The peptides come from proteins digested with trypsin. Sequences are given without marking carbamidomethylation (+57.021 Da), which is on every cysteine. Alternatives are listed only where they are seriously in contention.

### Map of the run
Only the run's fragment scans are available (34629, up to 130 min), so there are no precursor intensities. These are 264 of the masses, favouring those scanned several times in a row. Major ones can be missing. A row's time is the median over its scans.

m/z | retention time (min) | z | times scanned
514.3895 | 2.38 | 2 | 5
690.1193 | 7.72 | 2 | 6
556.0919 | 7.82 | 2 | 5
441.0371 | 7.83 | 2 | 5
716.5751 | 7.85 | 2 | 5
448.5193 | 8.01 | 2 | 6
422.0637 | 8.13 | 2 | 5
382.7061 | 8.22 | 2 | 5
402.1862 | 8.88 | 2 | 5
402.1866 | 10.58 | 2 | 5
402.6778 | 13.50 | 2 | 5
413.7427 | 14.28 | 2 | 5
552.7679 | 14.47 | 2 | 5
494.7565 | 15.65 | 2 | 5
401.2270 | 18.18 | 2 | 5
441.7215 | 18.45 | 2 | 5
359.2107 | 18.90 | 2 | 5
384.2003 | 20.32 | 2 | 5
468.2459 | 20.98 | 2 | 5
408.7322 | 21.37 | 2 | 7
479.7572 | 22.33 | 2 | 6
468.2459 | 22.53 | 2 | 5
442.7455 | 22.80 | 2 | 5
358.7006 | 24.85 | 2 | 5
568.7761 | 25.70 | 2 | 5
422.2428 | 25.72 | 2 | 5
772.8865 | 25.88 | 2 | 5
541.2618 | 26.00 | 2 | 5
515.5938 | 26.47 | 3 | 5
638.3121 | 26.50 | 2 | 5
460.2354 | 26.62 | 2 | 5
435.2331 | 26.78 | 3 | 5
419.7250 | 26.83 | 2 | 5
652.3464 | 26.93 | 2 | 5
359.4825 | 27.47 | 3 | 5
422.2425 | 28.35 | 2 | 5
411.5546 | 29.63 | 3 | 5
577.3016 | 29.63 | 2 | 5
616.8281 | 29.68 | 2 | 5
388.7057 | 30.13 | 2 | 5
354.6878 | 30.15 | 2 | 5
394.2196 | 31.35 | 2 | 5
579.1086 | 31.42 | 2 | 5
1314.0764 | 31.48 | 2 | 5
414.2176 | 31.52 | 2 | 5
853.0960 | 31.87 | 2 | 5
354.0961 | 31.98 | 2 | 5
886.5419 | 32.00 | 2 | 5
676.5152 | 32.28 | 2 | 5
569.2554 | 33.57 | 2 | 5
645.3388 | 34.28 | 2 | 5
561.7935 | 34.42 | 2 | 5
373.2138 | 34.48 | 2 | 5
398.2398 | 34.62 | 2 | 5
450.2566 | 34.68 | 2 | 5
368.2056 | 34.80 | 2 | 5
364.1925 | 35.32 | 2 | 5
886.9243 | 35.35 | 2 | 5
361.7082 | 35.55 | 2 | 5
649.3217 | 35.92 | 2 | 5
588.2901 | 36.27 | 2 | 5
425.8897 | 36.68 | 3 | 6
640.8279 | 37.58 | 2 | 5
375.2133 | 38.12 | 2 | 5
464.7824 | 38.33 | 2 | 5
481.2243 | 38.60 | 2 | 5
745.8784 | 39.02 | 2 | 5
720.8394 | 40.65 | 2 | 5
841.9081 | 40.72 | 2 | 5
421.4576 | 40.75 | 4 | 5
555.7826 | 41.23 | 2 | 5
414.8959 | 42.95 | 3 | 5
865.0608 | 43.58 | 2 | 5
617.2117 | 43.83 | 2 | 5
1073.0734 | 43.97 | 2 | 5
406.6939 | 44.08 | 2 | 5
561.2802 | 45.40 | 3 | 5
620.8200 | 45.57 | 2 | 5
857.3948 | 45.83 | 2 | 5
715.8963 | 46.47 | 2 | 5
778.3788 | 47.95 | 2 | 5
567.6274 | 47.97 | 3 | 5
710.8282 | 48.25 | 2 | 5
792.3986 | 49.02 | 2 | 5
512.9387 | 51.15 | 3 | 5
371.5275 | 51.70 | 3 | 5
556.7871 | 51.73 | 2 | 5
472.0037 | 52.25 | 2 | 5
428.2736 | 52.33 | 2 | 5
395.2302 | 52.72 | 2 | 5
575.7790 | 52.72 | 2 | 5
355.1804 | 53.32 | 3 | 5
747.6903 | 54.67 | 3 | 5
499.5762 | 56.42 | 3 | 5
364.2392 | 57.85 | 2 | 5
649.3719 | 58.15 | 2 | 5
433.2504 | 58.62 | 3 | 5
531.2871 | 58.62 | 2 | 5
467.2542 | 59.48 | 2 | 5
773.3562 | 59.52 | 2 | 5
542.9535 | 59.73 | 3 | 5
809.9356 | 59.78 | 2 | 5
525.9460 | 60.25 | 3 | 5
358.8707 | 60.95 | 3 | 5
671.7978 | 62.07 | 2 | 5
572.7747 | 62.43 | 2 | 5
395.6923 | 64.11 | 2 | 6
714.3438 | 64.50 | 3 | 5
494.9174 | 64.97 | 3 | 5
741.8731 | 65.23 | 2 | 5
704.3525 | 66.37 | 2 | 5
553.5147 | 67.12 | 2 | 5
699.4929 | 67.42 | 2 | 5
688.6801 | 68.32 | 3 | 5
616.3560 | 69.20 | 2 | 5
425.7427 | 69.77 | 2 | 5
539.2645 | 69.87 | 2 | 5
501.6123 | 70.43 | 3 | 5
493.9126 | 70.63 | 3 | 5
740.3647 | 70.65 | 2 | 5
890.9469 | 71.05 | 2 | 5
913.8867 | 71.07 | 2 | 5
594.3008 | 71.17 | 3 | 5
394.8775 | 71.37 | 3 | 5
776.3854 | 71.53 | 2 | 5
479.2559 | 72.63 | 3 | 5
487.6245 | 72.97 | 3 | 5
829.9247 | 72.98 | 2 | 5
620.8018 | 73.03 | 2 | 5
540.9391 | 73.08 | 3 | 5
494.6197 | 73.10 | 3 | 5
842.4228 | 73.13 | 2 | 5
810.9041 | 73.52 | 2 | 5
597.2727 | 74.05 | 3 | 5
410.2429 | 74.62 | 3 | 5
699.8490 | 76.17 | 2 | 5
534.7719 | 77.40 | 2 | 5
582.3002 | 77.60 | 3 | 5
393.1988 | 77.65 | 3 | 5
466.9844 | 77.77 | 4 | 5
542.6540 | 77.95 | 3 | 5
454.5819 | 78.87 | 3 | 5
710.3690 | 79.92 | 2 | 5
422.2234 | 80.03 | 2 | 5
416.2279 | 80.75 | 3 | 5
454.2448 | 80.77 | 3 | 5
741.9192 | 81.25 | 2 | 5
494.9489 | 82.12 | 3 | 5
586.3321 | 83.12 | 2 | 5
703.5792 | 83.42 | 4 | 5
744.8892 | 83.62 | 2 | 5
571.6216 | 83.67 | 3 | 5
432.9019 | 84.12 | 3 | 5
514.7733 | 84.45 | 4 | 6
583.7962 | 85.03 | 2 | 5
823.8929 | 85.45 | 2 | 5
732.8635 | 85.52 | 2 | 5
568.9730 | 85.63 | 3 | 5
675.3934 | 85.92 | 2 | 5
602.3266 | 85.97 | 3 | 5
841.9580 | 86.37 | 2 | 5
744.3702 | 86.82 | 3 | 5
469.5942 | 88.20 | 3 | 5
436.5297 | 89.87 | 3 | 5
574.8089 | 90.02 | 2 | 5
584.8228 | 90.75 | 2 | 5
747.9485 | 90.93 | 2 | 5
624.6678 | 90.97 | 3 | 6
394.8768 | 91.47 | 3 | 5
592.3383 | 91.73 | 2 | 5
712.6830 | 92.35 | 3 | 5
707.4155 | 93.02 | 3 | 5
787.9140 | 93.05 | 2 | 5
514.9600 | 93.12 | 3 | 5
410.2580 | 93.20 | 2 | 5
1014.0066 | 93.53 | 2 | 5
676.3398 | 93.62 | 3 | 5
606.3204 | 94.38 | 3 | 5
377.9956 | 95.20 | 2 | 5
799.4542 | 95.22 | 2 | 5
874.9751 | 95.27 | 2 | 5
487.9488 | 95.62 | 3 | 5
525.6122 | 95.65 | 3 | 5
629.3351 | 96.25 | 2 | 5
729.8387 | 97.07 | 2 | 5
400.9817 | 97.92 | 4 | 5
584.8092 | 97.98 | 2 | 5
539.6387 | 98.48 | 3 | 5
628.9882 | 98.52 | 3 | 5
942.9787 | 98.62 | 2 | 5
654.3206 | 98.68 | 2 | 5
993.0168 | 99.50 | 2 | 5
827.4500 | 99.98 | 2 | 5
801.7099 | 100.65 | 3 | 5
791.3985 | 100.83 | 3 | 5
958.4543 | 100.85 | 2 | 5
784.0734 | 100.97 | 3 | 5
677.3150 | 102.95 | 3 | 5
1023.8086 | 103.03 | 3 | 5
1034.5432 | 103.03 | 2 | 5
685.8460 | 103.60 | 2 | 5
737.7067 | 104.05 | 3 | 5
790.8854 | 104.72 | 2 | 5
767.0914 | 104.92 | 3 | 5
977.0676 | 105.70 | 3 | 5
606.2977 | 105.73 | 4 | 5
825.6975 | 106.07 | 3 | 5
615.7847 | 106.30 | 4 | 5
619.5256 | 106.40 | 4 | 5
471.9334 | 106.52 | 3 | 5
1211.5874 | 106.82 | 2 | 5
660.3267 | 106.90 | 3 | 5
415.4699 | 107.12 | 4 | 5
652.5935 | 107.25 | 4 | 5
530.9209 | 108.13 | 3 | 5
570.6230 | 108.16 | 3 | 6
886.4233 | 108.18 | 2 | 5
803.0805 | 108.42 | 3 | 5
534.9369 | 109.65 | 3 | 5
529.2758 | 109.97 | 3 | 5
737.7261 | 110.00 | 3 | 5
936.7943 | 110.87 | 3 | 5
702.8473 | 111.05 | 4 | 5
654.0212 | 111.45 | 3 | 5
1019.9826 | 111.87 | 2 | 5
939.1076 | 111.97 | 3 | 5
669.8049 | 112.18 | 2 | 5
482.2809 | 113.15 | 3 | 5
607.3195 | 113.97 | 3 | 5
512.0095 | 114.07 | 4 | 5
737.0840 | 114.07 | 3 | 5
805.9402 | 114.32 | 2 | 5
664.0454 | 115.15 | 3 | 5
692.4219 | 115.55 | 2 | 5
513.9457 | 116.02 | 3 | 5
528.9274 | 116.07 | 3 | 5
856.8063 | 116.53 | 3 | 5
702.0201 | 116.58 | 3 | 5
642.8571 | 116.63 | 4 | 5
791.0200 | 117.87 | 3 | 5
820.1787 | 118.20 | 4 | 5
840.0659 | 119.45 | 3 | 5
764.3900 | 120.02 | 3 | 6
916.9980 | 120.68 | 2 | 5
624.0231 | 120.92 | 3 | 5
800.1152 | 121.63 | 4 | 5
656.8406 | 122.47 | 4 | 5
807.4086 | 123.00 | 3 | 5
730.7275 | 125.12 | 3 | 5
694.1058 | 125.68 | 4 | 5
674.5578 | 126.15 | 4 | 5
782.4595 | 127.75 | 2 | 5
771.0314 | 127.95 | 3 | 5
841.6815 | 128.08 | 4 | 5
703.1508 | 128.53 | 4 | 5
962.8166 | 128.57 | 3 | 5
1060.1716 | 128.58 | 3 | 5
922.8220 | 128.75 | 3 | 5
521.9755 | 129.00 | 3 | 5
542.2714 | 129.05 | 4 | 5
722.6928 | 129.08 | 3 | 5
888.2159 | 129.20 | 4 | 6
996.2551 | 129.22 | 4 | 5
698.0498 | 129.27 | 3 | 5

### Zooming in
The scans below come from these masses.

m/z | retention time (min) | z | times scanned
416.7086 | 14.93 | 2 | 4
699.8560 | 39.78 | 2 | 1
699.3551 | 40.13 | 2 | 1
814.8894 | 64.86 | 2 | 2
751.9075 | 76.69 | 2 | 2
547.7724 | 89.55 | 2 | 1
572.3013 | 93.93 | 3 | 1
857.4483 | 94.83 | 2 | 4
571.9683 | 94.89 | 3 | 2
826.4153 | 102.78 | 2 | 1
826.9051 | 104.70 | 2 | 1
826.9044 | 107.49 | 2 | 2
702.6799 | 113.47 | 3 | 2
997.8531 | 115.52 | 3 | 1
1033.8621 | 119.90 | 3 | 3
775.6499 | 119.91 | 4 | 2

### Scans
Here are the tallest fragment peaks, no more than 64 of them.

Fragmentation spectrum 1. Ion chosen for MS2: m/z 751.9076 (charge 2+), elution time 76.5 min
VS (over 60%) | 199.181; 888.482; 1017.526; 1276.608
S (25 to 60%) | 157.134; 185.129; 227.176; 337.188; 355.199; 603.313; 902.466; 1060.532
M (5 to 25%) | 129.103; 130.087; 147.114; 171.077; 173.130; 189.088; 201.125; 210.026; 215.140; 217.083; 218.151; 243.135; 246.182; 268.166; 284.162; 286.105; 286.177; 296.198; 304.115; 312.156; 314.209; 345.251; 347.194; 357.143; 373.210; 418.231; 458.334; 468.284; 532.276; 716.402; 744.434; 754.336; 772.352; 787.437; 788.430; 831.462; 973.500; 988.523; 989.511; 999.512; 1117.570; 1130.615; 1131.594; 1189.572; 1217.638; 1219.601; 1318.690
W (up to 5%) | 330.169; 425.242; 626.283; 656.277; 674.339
What each peak is:
147.114: y1
246.182: y2
345.251: y3
458.334: y4
744.434: y7
831.462: y8
888.482: y9
1017.526: y10
1130.615: y11
1217.638: y12
1318.690: y13
185.129: b2
286.177: b3
373.210: b4
129.103: y1-H2O
130.087: y1-NH3
999.512: y10-H2O
268.166: b3-H2O
355.199: b4-H2O
468.284: b5-H2O
157.134: a2
171.077: internal TS-H2O
173.130: internal SI-CO
189.088: internal TS
201.125: internal SI
215.140: internal IT
243.135: internal IE
312.156: internal SIE-H2O
330.169: internal SIE
Peptide matches:
1) AITSIEGSGNDLVVK, confident, 99%

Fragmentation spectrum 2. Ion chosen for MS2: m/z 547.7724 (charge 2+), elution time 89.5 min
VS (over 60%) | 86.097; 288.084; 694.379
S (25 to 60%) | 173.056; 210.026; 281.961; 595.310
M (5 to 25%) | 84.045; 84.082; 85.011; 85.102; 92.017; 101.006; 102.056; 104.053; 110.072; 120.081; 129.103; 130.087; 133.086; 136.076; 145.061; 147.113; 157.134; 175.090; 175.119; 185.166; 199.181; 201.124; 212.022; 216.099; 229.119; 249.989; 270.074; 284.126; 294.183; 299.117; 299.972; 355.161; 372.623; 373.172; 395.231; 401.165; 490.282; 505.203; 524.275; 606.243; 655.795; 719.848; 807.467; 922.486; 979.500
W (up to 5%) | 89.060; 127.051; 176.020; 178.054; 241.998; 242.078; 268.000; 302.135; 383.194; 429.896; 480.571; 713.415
What each peak is:
147.113: y1
294.183: y2
395.231: y3
524.275: y4
595.310: y5
694.379: y6
807.467: y7
922.486: y8
173.056: b2
288.084: b3
401.165: b4
129.103: y1-H2O
130.087: y1-NH3
270.074: b3-H2O
145.061: a2
373.172: a4
201.124: internal DI-CO
229.119: internal DI
284.126: internal AET-H2O
302.135: internal AET
84.045: immonium E-H2O
84.082: immonium K-NH3
86.097: immonium L/I
102.056: immonium E
120.081: immonium F
Peptide matches:
1) N(deam)GDIVAETFK, confident, 98%

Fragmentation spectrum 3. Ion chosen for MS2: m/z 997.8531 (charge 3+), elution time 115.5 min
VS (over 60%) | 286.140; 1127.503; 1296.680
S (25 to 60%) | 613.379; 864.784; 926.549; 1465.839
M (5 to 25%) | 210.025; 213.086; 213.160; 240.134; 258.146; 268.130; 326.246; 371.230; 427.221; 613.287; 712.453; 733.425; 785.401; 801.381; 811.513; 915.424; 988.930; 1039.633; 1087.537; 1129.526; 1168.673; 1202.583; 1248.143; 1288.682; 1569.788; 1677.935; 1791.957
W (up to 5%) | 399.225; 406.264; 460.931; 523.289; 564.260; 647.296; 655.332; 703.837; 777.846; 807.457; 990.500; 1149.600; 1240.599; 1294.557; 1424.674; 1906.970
What each peak is:
613.379: y5
712.453: y6
811.513: y7
406.264: y7++
926.549: y8
1039.633: y9
1168.673: y10
1465.839: y13
733.425: y13++
1677.935: y15
1791.957: y16
1906.970: y17
1248.143: y22++
1296.680: y23++
286.140: b3
399.225: b4
807.457: b8
268.130: b3-H2O
258.146: a3
371.230: a4
213.086: internal PD
213.160: internal VI
427.221: internal PSIE
523.289: internal PPTIN
655.332: internal PSIELD
Peptide matches:
1) EGVIPPTINYDNPDPSIELDVVPNVKR isolated at M+1, confident, 99%

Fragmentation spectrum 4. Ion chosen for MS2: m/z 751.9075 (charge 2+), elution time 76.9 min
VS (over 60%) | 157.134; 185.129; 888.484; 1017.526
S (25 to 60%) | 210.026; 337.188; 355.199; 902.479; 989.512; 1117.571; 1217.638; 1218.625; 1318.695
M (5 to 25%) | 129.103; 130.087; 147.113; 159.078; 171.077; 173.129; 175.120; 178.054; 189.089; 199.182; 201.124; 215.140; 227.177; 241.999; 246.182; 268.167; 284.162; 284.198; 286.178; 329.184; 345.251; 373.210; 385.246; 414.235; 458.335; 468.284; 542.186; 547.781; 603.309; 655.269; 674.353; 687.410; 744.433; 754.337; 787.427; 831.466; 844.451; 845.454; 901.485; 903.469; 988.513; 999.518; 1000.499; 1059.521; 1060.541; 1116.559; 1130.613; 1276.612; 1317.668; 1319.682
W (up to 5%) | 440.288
The same precursor as scan 1 and at about the same time. Recurring here: that scan's y4, y7, y8, y9, y10, y11, y12 and y13.
What each peak is:
147.113: y1
246.182: y2
345.251: y3
458.335: y4
687.410: y6
744.433: y7
831.466: y8
888.484: y9
1017.526: y10
1130.613: y11
1217.638: y12
1318.695: y13
185.129: b2
286.178: b3
373.210: b4
129.103: y1-H2O
130.087: y1-NH3
999.518: y10-H2O
1000.499: y10-NH3
268.167: b3-H2O
355.199: b4-H2O
468.284: b5-H2O
157.134: a2
171.077: internal TS-H2O
173.129: internal SI-CO
189.089: internal TS
201.124: internal SI
215.140: internal IT
Peptide matches:
1) AITSIEGSGNDLVVK, confident, 99%
Apparently also in the isolation window: ALVTGASGGIGEEIAR [z=2] - y1 175.120, b3 284.198, b4 385.246, y6 674.353, y8 844.451, y10 988.513

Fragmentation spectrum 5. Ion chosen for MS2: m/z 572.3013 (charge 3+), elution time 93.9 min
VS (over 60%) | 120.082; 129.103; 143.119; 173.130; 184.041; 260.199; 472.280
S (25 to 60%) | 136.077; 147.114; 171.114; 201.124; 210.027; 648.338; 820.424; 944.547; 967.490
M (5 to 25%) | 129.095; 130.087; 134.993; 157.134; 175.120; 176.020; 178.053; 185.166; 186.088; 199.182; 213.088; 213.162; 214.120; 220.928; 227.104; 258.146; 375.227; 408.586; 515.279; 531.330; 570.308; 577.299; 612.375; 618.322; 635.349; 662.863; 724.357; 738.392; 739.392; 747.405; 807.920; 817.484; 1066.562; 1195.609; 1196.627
What each peak is:
147.114: y1
260.199: y2
375.227: y3
472.280: y4
635.349: y5
820.424: y7
967.490: y8
1066.562: y9
1195.609: y10
807.920: y14++
171.114: b2
648.338: b6
747.405: b7
129.103: y1-H2O
130.087: y1-NH3
618.322: y5-NH3
143.119: a2
186.088: internal GQ
213.088: internal PD
258.146: internal KE
120.082: immonium F
136.077: immonium Y
Peptide matches:
1) VAGYKEVFGQYPDIK isolated at M+1, confident, 99%

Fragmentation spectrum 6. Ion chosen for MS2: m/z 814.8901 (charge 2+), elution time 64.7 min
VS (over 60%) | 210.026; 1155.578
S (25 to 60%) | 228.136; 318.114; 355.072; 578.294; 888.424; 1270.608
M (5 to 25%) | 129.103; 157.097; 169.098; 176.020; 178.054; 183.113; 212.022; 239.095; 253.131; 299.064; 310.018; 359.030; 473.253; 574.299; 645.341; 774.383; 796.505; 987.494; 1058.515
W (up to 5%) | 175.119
What each peak is:
175.119: y1
473.253: y5
574.299: y6
645.341: y7
774.383: y8
888.424: y9
987.494: y10
1058.515: y11
1155.578: y12
578.294: y12++
1270.608: y13
157.097: b2
228.136: b3
129.103: a2
169.098: internal PA
318.114: internal AMD
Peptide matches:
1) GVAMDPAVNEATSGPGR, confident, 99%

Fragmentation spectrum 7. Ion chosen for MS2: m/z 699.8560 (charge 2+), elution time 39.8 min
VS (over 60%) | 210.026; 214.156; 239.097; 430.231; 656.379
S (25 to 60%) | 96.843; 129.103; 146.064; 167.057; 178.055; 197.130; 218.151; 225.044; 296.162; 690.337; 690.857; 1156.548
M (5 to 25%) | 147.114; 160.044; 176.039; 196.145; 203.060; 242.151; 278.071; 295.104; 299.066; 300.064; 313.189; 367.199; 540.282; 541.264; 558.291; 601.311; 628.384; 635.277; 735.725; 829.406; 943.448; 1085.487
What each peak is:
147.114: y1
218.151: y2
430.231: y4
558.291: y5
829.406: y8
943.448: y9
242.151: b2
313.189: b3
129.103: y1-H2O
540.282: y5-H2O
541.264: y5-NH3
296.162: b3-NH3
367.199: b4-NH3
214.156: a2
Peptide matches:
1) QIAAANDGVQPDAK isolated at M+1, confident, 99%

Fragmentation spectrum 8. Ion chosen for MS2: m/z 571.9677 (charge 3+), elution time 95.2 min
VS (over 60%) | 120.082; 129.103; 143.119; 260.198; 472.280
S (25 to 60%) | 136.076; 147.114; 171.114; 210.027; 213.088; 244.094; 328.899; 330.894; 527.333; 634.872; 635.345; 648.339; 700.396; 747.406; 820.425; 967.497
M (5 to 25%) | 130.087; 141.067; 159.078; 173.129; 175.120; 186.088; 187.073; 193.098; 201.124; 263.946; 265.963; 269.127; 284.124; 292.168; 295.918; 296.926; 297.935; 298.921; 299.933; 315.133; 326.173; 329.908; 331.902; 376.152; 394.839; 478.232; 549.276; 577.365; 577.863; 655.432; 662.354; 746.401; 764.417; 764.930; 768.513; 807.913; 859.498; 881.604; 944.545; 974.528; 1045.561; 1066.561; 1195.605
What each peak is:
147.114: y1
260.198: y2
472.280: y4
635.345: y5
820.425: y7
967.497: y8
1066.561: y9
1195.605: y10
662.354: y11++
807.913: y14++
171.114: b2
648.339: b6
747.406: b7
129.103: y1-H2O
130.087: y1-NH3
143.119: a2
186.088: internal GQ
213.088: internal PD
292.168: internal YK
326.173: internal PDI
376.152: internal YPD
478.232: internal GYKE
120.082: immonium F
136.076: immonium Y
Peptide matches:
1) VAGYKEVFGQYPDIK, confident, 99%

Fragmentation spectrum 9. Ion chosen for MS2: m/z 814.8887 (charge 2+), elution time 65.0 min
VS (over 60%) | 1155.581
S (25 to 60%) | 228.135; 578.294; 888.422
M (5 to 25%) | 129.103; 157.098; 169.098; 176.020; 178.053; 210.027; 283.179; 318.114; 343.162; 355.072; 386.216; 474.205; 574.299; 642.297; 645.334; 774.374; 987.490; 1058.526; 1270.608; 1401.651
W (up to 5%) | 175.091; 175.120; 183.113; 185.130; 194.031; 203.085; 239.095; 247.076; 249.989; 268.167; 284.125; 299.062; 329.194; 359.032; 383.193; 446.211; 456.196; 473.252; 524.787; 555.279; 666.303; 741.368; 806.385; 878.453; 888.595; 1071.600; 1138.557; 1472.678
Same precursor as scan 6 and at about the same time. Recurring here: that scan's y7, y8, y9, y10, y11, y12, y12++ and y13.
What each peak is:
175.120: y1
329.194: y3
386.216: y4
473.252: y5
574.299: y6
645.334: y7
774.374: y8
888.422: y9
987.490: y10
1058.526: y11
1155.581: y12
578.294: y12++
1270.608: y13
1401.651: y14
1472.678: y15
157.098: b2
228.135: b3
474.205: b5
642.297: b7
741.368: b8
1138.557: y12-NH3
456.196: b5-H2O
129.103: a2
446.211: a5
806.385: precursor-NH3++
169.098: internal PA
175.091: internal AM-CO
203.085: internal AM
247.076: internal MD
268.167: internal PAV
284.125: internal DPA
318.114: internal AMD
343.162: internal VNE
383.193: internal DPAV
Peptide matches:
1) GVAMDPAVNEATSGPGR, confident, 99%

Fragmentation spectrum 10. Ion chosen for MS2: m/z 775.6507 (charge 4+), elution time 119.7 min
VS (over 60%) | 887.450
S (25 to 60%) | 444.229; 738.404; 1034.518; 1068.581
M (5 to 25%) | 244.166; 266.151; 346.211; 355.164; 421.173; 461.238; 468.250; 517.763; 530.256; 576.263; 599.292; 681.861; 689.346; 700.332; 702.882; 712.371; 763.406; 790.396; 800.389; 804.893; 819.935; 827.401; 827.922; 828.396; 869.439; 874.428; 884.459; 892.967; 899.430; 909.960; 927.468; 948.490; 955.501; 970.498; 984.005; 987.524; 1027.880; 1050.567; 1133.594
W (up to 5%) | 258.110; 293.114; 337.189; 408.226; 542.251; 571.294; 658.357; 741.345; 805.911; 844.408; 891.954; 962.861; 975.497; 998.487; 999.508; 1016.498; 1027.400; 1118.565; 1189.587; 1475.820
What each peak is:
346.211: y3
461.238: y4
576.263: y5
689.346: y6
790.396: y7
887.450: y8
444.229: y8++
1034.518: y9
517.763: y9++
1133.594: y10
1016.498: y19++
468.250: b4
599.292: b5
712.371: b6
827.401: b7
955.501: b8
1068.581: b9
702.882: b13++
1475.820: b14
738.404: b14++
819.935: b15++
884.459: b16++
948.490: b17++
984.005: b18++
869.439: y8-H2O
1050.567: b9-H2O
658.357: b12-H2O++
975.497: b18-NH3++
571.294: a5
258.110: internal QE
266.151: internal PPA
293.114: internal YE
337.189: internal PPAA
355.164: internal PQE
408.226: internal PPAAA
421.173: internal YEQ
542.251: internal PTLDD
Peptide matches:
1) IPQEMLDKLPPAAAYEQAVFPTLDDQAK, confident, 99%

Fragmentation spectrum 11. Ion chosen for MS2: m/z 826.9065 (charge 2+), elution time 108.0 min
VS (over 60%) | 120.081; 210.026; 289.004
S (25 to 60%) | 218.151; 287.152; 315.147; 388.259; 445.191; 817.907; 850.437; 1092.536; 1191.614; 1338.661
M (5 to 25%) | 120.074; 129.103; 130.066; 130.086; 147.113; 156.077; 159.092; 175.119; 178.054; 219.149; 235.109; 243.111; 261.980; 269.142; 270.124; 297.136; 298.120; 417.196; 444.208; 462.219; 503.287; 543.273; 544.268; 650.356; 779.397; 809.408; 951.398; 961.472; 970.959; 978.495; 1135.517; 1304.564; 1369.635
What each peak is:
147.113: y1
218.151: y2
388.259: y4
503.287: y5
650.356: y6
779.397: y7
850.437: y8
978.495: y9
1092.536: y10
1191.614: y11
1338.661: y12
315.147: b2
462.219: b3
129.103: y1-H2O
130.086: y1-NH3
961.472: y9-NH3
297.136: b2-H2O
298.120: b2-NH3
444.208: b3-H2O
445.191: b3-NH3
543.273: b4-H2O
544.268: b4-NH3
1304.564: b11-H2O
287.152: a2
817.907: precursor-H2O++
243.111: internal NQ
120.081: immonium F
159.092: immonium W
Peptide matches:
1) QWFVNQAEFN(deam)GIAK, confident, 99%

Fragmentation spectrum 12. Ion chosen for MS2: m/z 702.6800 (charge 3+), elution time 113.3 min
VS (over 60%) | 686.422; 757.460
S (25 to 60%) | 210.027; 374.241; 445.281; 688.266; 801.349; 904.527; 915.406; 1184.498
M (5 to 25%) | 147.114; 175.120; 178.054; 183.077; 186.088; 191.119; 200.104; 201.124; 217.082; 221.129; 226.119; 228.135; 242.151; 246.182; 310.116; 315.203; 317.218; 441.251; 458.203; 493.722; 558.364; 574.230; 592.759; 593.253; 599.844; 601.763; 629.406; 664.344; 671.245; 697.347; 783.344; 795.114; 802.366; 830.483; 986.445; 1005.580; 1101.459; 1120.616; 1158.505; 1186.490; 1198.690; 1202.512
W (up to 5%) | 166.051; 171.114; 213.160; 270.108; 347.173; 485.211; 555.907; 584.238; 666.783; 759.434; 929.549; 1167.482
What each peak is:
147.114: y1
246.182: y2
317.218: y3
374.241: y4
445.281: y5
558.364: y6
629.406: y7
315.203: y7++
686.422: y8
757.460: y9
904.527: y10
1005.580: y11
1120.616: y12
664.344: y20+++
310.116: b3
574.230: b5
688.266: b6
801.349: b7
915.406: b8
458.203: b8++
986.445: b9
493.722: b9++
1101.459: b10
1202.512: b11
601.763: b11++
671.245: b6-NH3
783.344: b7-H2O
485.211: b9-NH3++
1184.498: b11-H2O
592.759: b11-H2O++
593.253: b11-NH3++
666.783: b12-NH3++
171.114: internal AV
186.088: internal NA
200.104: internal AGA
217.082: internal DT
228.135: internal NI
242.151: internal GAI
347.173: internal FAGA
Peptide matches:
1) DGHTYNINADTFAGAIAGAVK, confident, 99%

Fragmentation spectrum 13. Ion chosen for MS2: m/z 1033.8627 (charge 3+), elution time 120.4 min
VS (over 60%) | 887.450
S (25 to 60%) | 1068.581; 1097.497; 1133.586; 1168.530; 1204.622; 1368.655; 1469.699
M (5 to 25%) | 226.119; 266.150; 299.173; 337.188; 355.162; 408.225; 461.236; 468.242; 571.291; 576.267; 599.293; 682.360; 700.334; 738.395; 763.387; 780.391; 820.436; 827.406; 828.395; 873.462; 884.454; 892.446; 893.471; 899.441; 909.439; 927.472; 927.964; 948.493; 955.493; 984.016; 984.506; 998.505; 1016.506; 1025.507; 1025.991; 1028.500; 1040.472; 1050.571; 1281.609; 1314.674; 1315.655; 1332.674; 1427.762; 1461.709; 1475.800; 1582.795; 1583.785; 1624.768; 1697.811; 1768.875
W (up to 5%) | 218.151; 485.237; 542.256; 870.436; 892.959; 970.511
Same neutral mass as scan 10, in a different charge state. Shared peaks include that scan's b16++, b17++, b18++, y4, y5, y8, y10 and y19++.
What each peak is:
218.151: y2
461.236: y4
576.267: y5
887.450: y8
1133.586: y10
1204.622: y11
1332.674: y12
1461.709: y13
1624.768: y14
1016.506: y19++
468.242: b4
599.293: b5
827.406: b7
955.493: b8
1068.581: b9
1475.800: b14
738.395: b14++
884.454: b16++
948.493: b17++
984.016: b18++
870.436: y8-NH3
1314.674: y12-H2O
1315.655: y12-NH3
1050.571: b9-H2O
571.291: a5
226.119: internal PQ
266.150: internal PPA
299.173: internal QAV
337.188: internal PPAA
355.162: internal PQE
408.225: internal PPAAA
Peptide matches:
1) IPQEMLDKLPPAAAYEQAVFPTLDDQAK, confident, 99%

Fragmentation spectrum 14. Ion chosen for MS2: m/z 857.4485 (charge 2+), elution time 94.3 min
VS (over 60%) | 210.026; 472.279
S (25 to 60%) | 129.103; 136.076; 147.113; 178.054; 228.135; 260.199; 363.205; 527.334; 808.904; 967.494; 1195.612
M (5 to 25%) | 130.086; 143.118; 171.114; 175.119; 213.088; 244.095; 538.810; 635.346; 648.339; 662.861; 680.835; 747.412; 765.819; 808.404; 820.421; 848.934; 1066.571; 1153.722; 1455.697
Same neutral mass as scan 8, at another charge. Shared peaks include that scan's y1, y2, y4, y5, y7, y8, y9 and y10.
What each peak is:
147.113: y1
260.199: y2
472.279: y4
635.346: y5
820.421: y7
967.494: y8
1066.571: y9
1195.612: y10
171.114: b2
228.135: b3
648.339: b6
747.412: b7
129.103: y1-H2O
130.086: y1-NH3
143.118: a2
848.934: precursor-NH3++
213.088: internal PD
136.076: immonium Y
Peptide matches:
1) VAGYKEVFGQYPDIK, confident, 99%

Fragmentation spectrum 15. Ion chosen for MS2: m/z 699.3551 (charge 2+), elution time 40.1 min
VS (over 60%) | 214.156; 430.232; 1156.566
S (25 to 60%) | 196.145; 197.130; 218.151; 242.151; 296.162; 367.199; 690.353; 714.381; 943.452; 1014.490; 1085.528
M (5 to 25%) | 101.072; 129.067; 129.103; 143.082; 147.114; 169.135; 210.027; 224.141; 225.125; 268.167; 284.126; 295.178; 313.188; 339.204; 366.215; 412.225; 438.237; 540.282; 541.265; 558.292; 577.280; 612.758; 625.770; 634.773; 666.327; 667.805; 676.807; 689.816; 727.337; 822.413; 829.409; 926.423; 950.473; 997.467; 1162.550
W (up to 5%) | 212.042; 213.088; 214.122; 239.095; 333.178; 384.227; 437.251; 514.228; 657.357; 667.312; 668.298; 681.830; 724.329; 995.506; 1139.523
What each peak is:
147.114: y1
218.151: y2
333.178: y3
430.232: y4
558.292: y5
657.357: y6
714.381: y7
829.409: y8
943.452: y9
1014.490: y10
1085.528: y11
1156.566: y12
242.151: b2
313.188: b3
384.227: b4
129.103: y1-H2O
412.225: y4-H2O
540.282: y5-H2O
541.265: y5-NH3
926.423: y9-NH3
997.467: y10-NH3
224.141: b2-H2O
225.125: b2-NH3
295.178: b3-H2O
296.162: b3-NH3
366.215: b4-H2O
367.199: b4-NH3
437.251: b5-H2O
438.237: b5-NH3
666.327: b7-H2O
667.312: b7-NH3
724.329: b8-NH3
822.413: b9-H2O
950.473: b10-H2O
1162.550: b12-H2O
101.072: a1
214.156: a2
690.353: precursor-H2O++
143.082: internal AA
213.088: internal PD
214.122: internal AAA
284.126: internal PDA
Peptide matches:
1) QIAAANDGVQPDAK, confident, 99%

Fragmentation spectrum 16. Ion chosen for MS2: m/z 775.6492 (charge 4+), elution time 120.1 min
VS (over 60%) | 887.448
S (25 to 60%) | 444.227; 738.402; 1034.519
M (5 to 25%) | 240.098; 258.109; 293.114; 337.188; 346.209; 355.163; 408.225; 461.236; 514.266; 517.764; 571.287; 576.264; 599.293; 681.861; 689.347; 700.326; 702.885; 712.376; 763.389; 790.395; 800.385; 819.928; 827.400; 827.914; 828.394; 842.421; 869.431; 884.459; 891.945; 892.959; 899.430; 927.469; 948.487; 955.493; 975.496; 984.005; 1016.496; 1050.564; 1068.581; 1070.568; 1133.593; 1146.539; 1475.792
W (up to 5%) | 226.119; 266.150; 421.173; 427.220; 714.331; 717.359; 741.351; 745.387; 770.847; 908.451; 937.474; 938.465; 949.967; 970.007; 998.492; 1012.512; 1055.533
The same neutral mass as scan 13, at another charge and at about the same time. Shared peaks include that scan's b16++, b17++, b18++, y4, y5, y8, y10 and y19++.
What each peak is:
346.209: y3
461.236: y4
576.264: y5
689.347: y6
790.395: y7
887.448: y8
444.227: y8++
1034.519: y9
517.764: y9++
1133.593: y10
1016.496: y19++
599.293: b5
712.376: b6
827.400: b7
955.493: b8
1068.581: b9
702.885: b13++
1475.792: b14
738.402: b14++
819.928: b15++
884.459: b16++
948.487: b17++
984.005: b18++
869.431: y8-H2O
937.474: b8-H2O
938.465: b8-NH3
1050.564: b9-H2O
975.496: b18-NH3++
226.119: internal PQ
240.098: internal QE-H2O
258.109: internal QE
266.150: internal PPA
293.114: internal YE
337.188: internal PPAA
355.163: internal PQE
408.225: internal PPAAA
421.173: internal YEQ
427.220: internal PTLD
571.287: internal PPAAAY
Peptide matches:
1) IPQEMLDKLPPAAAYEQAVFPTLDDQAK, confident, 99%

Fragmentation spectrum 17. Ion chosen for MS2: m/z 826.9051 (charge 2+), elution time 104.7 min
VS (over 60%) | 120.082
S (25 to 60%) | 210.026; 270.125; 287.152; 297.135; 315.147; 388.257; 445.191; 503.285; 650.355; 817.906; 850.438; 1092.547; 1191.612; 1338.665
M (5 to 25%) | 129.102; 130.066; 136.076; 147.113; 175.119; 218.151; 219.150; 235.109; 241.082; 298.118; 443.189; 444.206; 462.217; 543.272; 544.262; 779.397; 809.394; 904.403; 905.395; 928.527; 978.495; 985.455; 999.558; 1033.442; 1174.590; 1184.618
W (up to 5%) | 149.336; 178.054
The same precursor as scan 11, but 3 min earlier. The peaks in common include that scan's y5, y6, y7, y8, y9, y10, y11 and y12.
What each peak is:
147.113: y1
218.151: y2
388.257: y4
503.285: y5
650.355: y6
779.397: y7
850.438: y8
978.495: y9
1092.547: y10
1191.612: y11
1338.665: y12
315.147: b2
462.217: b3
129.102: y1-H2O
1174.590: y11-NH3
297.135: b2-H2O
298.118: b2-NH3
444.206: b3-H2O
445.191: b3-NH3
543.272: b4-H2O
544.262: b4-NH3
985.455: b8-H2O
287.152: a2
817.906: precursor-H2O++
443.189: internal NQAE
120.082: immonium F
Peptide matches:
1) QWFVNQAEFN(deam)GIAK, confident, 99%

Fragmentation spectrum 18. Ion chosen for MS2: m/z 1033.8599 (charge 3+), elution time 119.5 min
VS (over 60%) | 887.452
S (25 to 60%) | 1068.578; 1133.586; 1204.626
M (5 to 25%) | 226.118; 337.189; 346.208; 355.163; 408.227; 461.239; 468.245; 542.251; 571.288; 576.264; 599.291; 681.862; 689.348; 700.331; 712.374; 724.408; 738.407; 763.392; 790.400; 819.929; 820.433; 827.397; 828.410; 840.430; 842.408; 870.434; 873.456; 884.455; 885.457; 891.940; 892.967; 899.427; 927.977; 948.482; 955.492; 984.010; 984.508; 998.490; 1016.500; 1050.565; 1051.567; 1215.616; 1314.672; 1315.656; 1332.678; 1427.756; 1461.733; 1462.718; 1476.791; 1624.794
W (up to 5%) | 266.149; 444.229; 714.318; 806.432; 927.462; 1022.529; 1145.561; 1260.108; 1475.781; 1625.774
The same precursor as scan 13. Recurring here: scan 13's y5, y8, y10, y11, y12, y13, y14 and y19++.
What each peak is:
346.208: y3
461.239: y4
576.264: y5
689.348: y6
790.400: y7
887.452: y8
444.229: y8++
1133.586: y10
1204.626: y11
1332.678: y12
1461.733: y13
1624.794: y14
1016.500: y19++
468.245: b4
599.291: b5
712.374: b6
827.397: b7
955.492: b8
1068.578: b9
1475.781: b14
738.407: b14++
819.929: b15++
884.455: b16++
948.482: b17++
984.010: b18++
870.434: y8-NH3
1314.672: y12-H2O
1315.656: y12-NH3
1050.565: b9-H2O
1051.567: b9-NH3
571.288: a5
226.118: internal PQ
266.149: internal PPA
337.189: internal PPAA
355.163: internal PQE
408.227: internal PPAAA
542.251: internal PTLDD
714.318: internal PQEMLD
820.433: b15++ isotope
984.508: b18++ isotope
1476.791: b14 isotope
Peptide matches:
1) IPQEMLDKLPPAAAYEQAVFPTLDDQAK, confident, 99%

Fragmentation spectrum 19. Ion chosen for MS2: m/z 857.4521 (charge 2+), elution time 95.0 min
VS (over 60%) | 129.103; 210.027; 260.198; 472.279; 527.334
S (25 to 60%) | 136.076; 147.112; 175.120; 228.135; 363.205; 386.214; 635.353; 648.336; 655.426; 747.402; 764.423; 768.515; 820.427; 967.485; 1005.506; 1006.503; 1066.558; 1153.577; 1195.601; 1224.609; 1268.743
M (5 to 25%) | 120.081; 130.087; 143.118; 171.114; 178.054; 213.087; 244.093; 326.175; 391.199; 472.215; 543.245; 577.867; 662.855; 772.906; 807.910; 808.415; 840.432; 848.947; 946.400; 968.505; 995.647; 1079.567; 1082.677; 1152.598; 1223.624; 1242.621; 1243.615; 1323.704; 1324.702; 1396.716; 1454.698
The same precursor as scan 14. The peaks in common include that scan's b7, y1, y2, y4, y7, y8, y9 and y10.
What each peak is:
147.112: y1
260.198: y2
472.279: y4
820.427: y7
967.485: y8
1066.558: y9
1195.601: y10
1323.704: y11
807.910: y14++
171.114: b2
228.135: b3
391.199: b4
648.336: b6
747.402: b7
1079.567: b10
1242.621: b11
1454.698: b13
129.103: y1-H2O
130.087: y1-NH3
1224.609: b11-H2O
143.118: a2
363.205: a4
848.947: precursor-NH3++
213.087: internal PD
326.175: internal PDI
120.081: immonium F
136.076: immonium Y
808.415: y14++ isotope
1243.615: b11 isotope
1324.702: y11 isotope
Peptide matches:
1) VAGYKEVFGQYPDIK, fairly confident, 90%

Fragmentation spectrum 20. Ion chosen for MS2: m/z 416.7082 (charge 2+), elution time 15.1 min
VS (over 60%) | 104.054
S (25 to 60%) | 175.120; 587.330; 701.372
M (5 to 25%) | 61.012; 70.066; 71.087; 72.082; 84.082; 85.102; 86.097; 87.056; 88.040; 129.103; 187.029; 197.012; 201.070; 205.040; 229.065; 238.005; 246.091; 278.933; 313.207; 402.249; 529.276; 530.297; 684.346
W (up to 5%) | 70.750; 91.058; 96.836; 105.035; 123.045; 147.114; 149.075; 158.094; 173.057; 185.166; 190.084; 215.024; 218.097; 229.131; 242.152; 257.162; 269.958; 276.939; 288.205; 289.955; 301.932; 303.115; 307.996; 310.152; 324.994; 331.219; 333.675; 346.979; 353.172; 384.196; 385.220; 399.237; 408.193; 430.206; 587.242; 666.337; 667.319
What each peak is:
175.120: y1
288.205: y2
402.249: y3
587.330: y5
701.372: y6
246.091: b2
303.115: b3
158.094: y1-NH3
385.220: y3-NH3
684.346: y6-NH3
229.065: b2-NH3
218.097: a2
408.193: precursor-NH3++
86.097: immonium L/I
87.056: immonium N
104.054: immonium M
Peptide matches:
1) MNGQNIR, confident, 99%

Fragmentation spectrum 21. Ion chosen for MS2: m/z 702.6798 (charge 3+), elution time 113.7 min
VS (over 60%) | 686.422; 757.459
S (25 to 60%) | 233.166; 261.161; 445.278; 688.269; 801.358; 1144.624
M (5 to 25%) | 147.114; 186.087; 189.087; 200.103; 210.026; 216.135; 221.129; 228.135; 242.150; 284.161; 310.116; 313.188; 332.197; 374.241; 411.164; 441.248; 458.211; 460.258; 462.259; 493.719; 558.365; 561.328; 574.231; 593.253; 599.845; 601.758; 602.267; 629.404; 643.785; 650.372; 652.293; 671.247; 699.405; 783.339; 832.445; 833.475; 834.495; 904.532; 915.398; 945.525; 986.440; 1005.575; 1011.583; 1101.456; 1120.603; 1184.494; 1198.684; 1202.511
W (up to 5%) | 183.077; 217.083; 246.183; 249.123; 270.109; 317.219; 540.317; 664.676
The same precursor as scan 12 and at about the same time. Recurring here: scan 12's y5, y6, y7, y8, y9, y10, y11 and y12.
What each peak is:
147.114: y1
246.183: y2
317.219: y3
374.241: y4
445.278: y5
558.365: y6
629.404: y7
686.422: y8
757.459: y9
904.532: y10
1005.575: y11
1120.603: y12
310.116: b3
411.164: b4
574.231: b5
688.269: b6
801.358: b7
915.398: b8
986.440: b9
493.719: b9++
1101.456: b10
1202.511: b11
601.758: b11++
671.247: b6-NH3
783.339: b7-H2O
1184.494: b11-H2O
593.253: b11-NH3++
186.087: internal NA
189.087: internal DT-CO
200.103: internal AGA
217.083: internal DT
221.129: internal TF-CO
228.135: internal NI
242.150: internal GAI
249.123: internal TF
313.188: internal AGAI
Peptide matches:
1) DGHTYNINADTFAGAIAGAVK, confident, 99%

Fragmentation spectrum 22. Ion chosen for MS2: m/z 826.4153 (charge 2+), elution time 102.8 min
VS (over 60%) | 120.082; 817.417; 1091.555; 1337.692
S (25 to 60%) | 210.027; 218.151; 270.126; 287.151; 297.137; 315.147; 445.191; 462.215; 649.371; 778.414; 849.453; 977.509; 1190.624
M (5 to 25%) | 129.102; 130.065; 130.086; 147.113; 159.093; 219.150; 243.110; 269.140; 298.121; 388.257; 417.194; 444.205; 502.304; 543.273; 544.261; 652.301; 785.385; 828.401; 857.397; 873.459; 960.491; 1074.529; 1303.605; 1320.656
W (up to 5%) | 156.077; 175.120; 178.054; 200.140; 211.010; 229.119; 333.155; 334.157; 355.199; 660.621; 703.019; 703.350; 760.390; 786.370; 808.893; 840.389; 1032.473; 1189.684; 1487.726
Relative to scan 17, the neutral mass is about 0.98 Da lighter. The peaks in common include that scan's b2, b3, y1, y2 and y4. Moved by the same mass: scan 17's y5 to 502.304, y6 to 649.371, y7 to 778.414, y8 to 849.453, y9 to 977.509.
What each peak is:
147.113: y1
218.151: y2
388.257: y4
502.304: y5
649.371: y6
778.414: y7
849.453: y8
977.509: y9
1091.555: y10
1190.624: y11
1337.692: y12
315.147: b2
462.215: b3
129.102: y1-H2O
130.086: y1-NH3
200.140: y2-H2O
960.491: y9-NH3
1074.529: y10-NH3
1320.656: y12-NH3
297.137: b2-H2O
298.121: b2-NH3
444.205: b3-H2O
445.191: b3-NH3
543.273: b4-H2O
544.261: b4-NH3
785.385: b6-H2O
857.397: b7-NH3
1303.605: b11-H2O
1487.726: b13-H2O
287.151: a2
817.417: precursor-H2O++
243.110: internal NQ
334.157: internal WF
120.082: immonium F
159.093: immonium W
Peptide matches:
1) QWFVNQAEFNGIAK, confident, 99%

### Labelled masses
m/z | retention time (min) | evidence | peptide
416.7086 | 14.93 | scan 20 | MNGQNIR
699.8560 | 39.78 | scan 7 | QIAAANDGVQPDAK isolated at M+1
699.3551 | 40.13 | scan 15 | QIAAANDGVQPDAK
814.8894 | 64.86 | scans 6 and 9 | GVAMDPAVNEATSGPGR
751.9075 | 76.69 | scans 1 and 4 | AITSIEGSGNDLVVK
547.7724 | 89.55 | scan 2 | N(deam)GDIVAETFK
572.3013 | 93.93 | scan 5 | VAGYKEVFGQYPDIK isolated at M+1
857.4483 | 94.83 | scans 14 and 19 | VAGYKEVFGQYPDIK
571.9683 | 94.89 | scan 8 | VAGYKEVFGQYPDIK
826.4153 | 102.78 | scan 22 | QWFVNQAEFNGIAK
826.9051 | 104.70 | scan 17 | QWFVNQAEFN(deam)GIAK
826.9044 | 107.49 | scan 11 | QWFVNQAEFN(deam)GIAK
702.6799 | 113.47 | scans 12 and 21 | DGHTYNINADTFAGAIAGAVK
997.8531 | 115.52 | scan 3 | EGVIPPTINYDNPDPSIELDVVPNVKR isolated at M+1
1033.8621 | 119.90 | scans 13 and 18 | IPQEMLDKLPPAAAYEQAVFPTLDDQAK
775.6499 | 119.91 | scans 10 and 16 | IPQEMLDKLPPAAAYEQAVFPTLDDQAK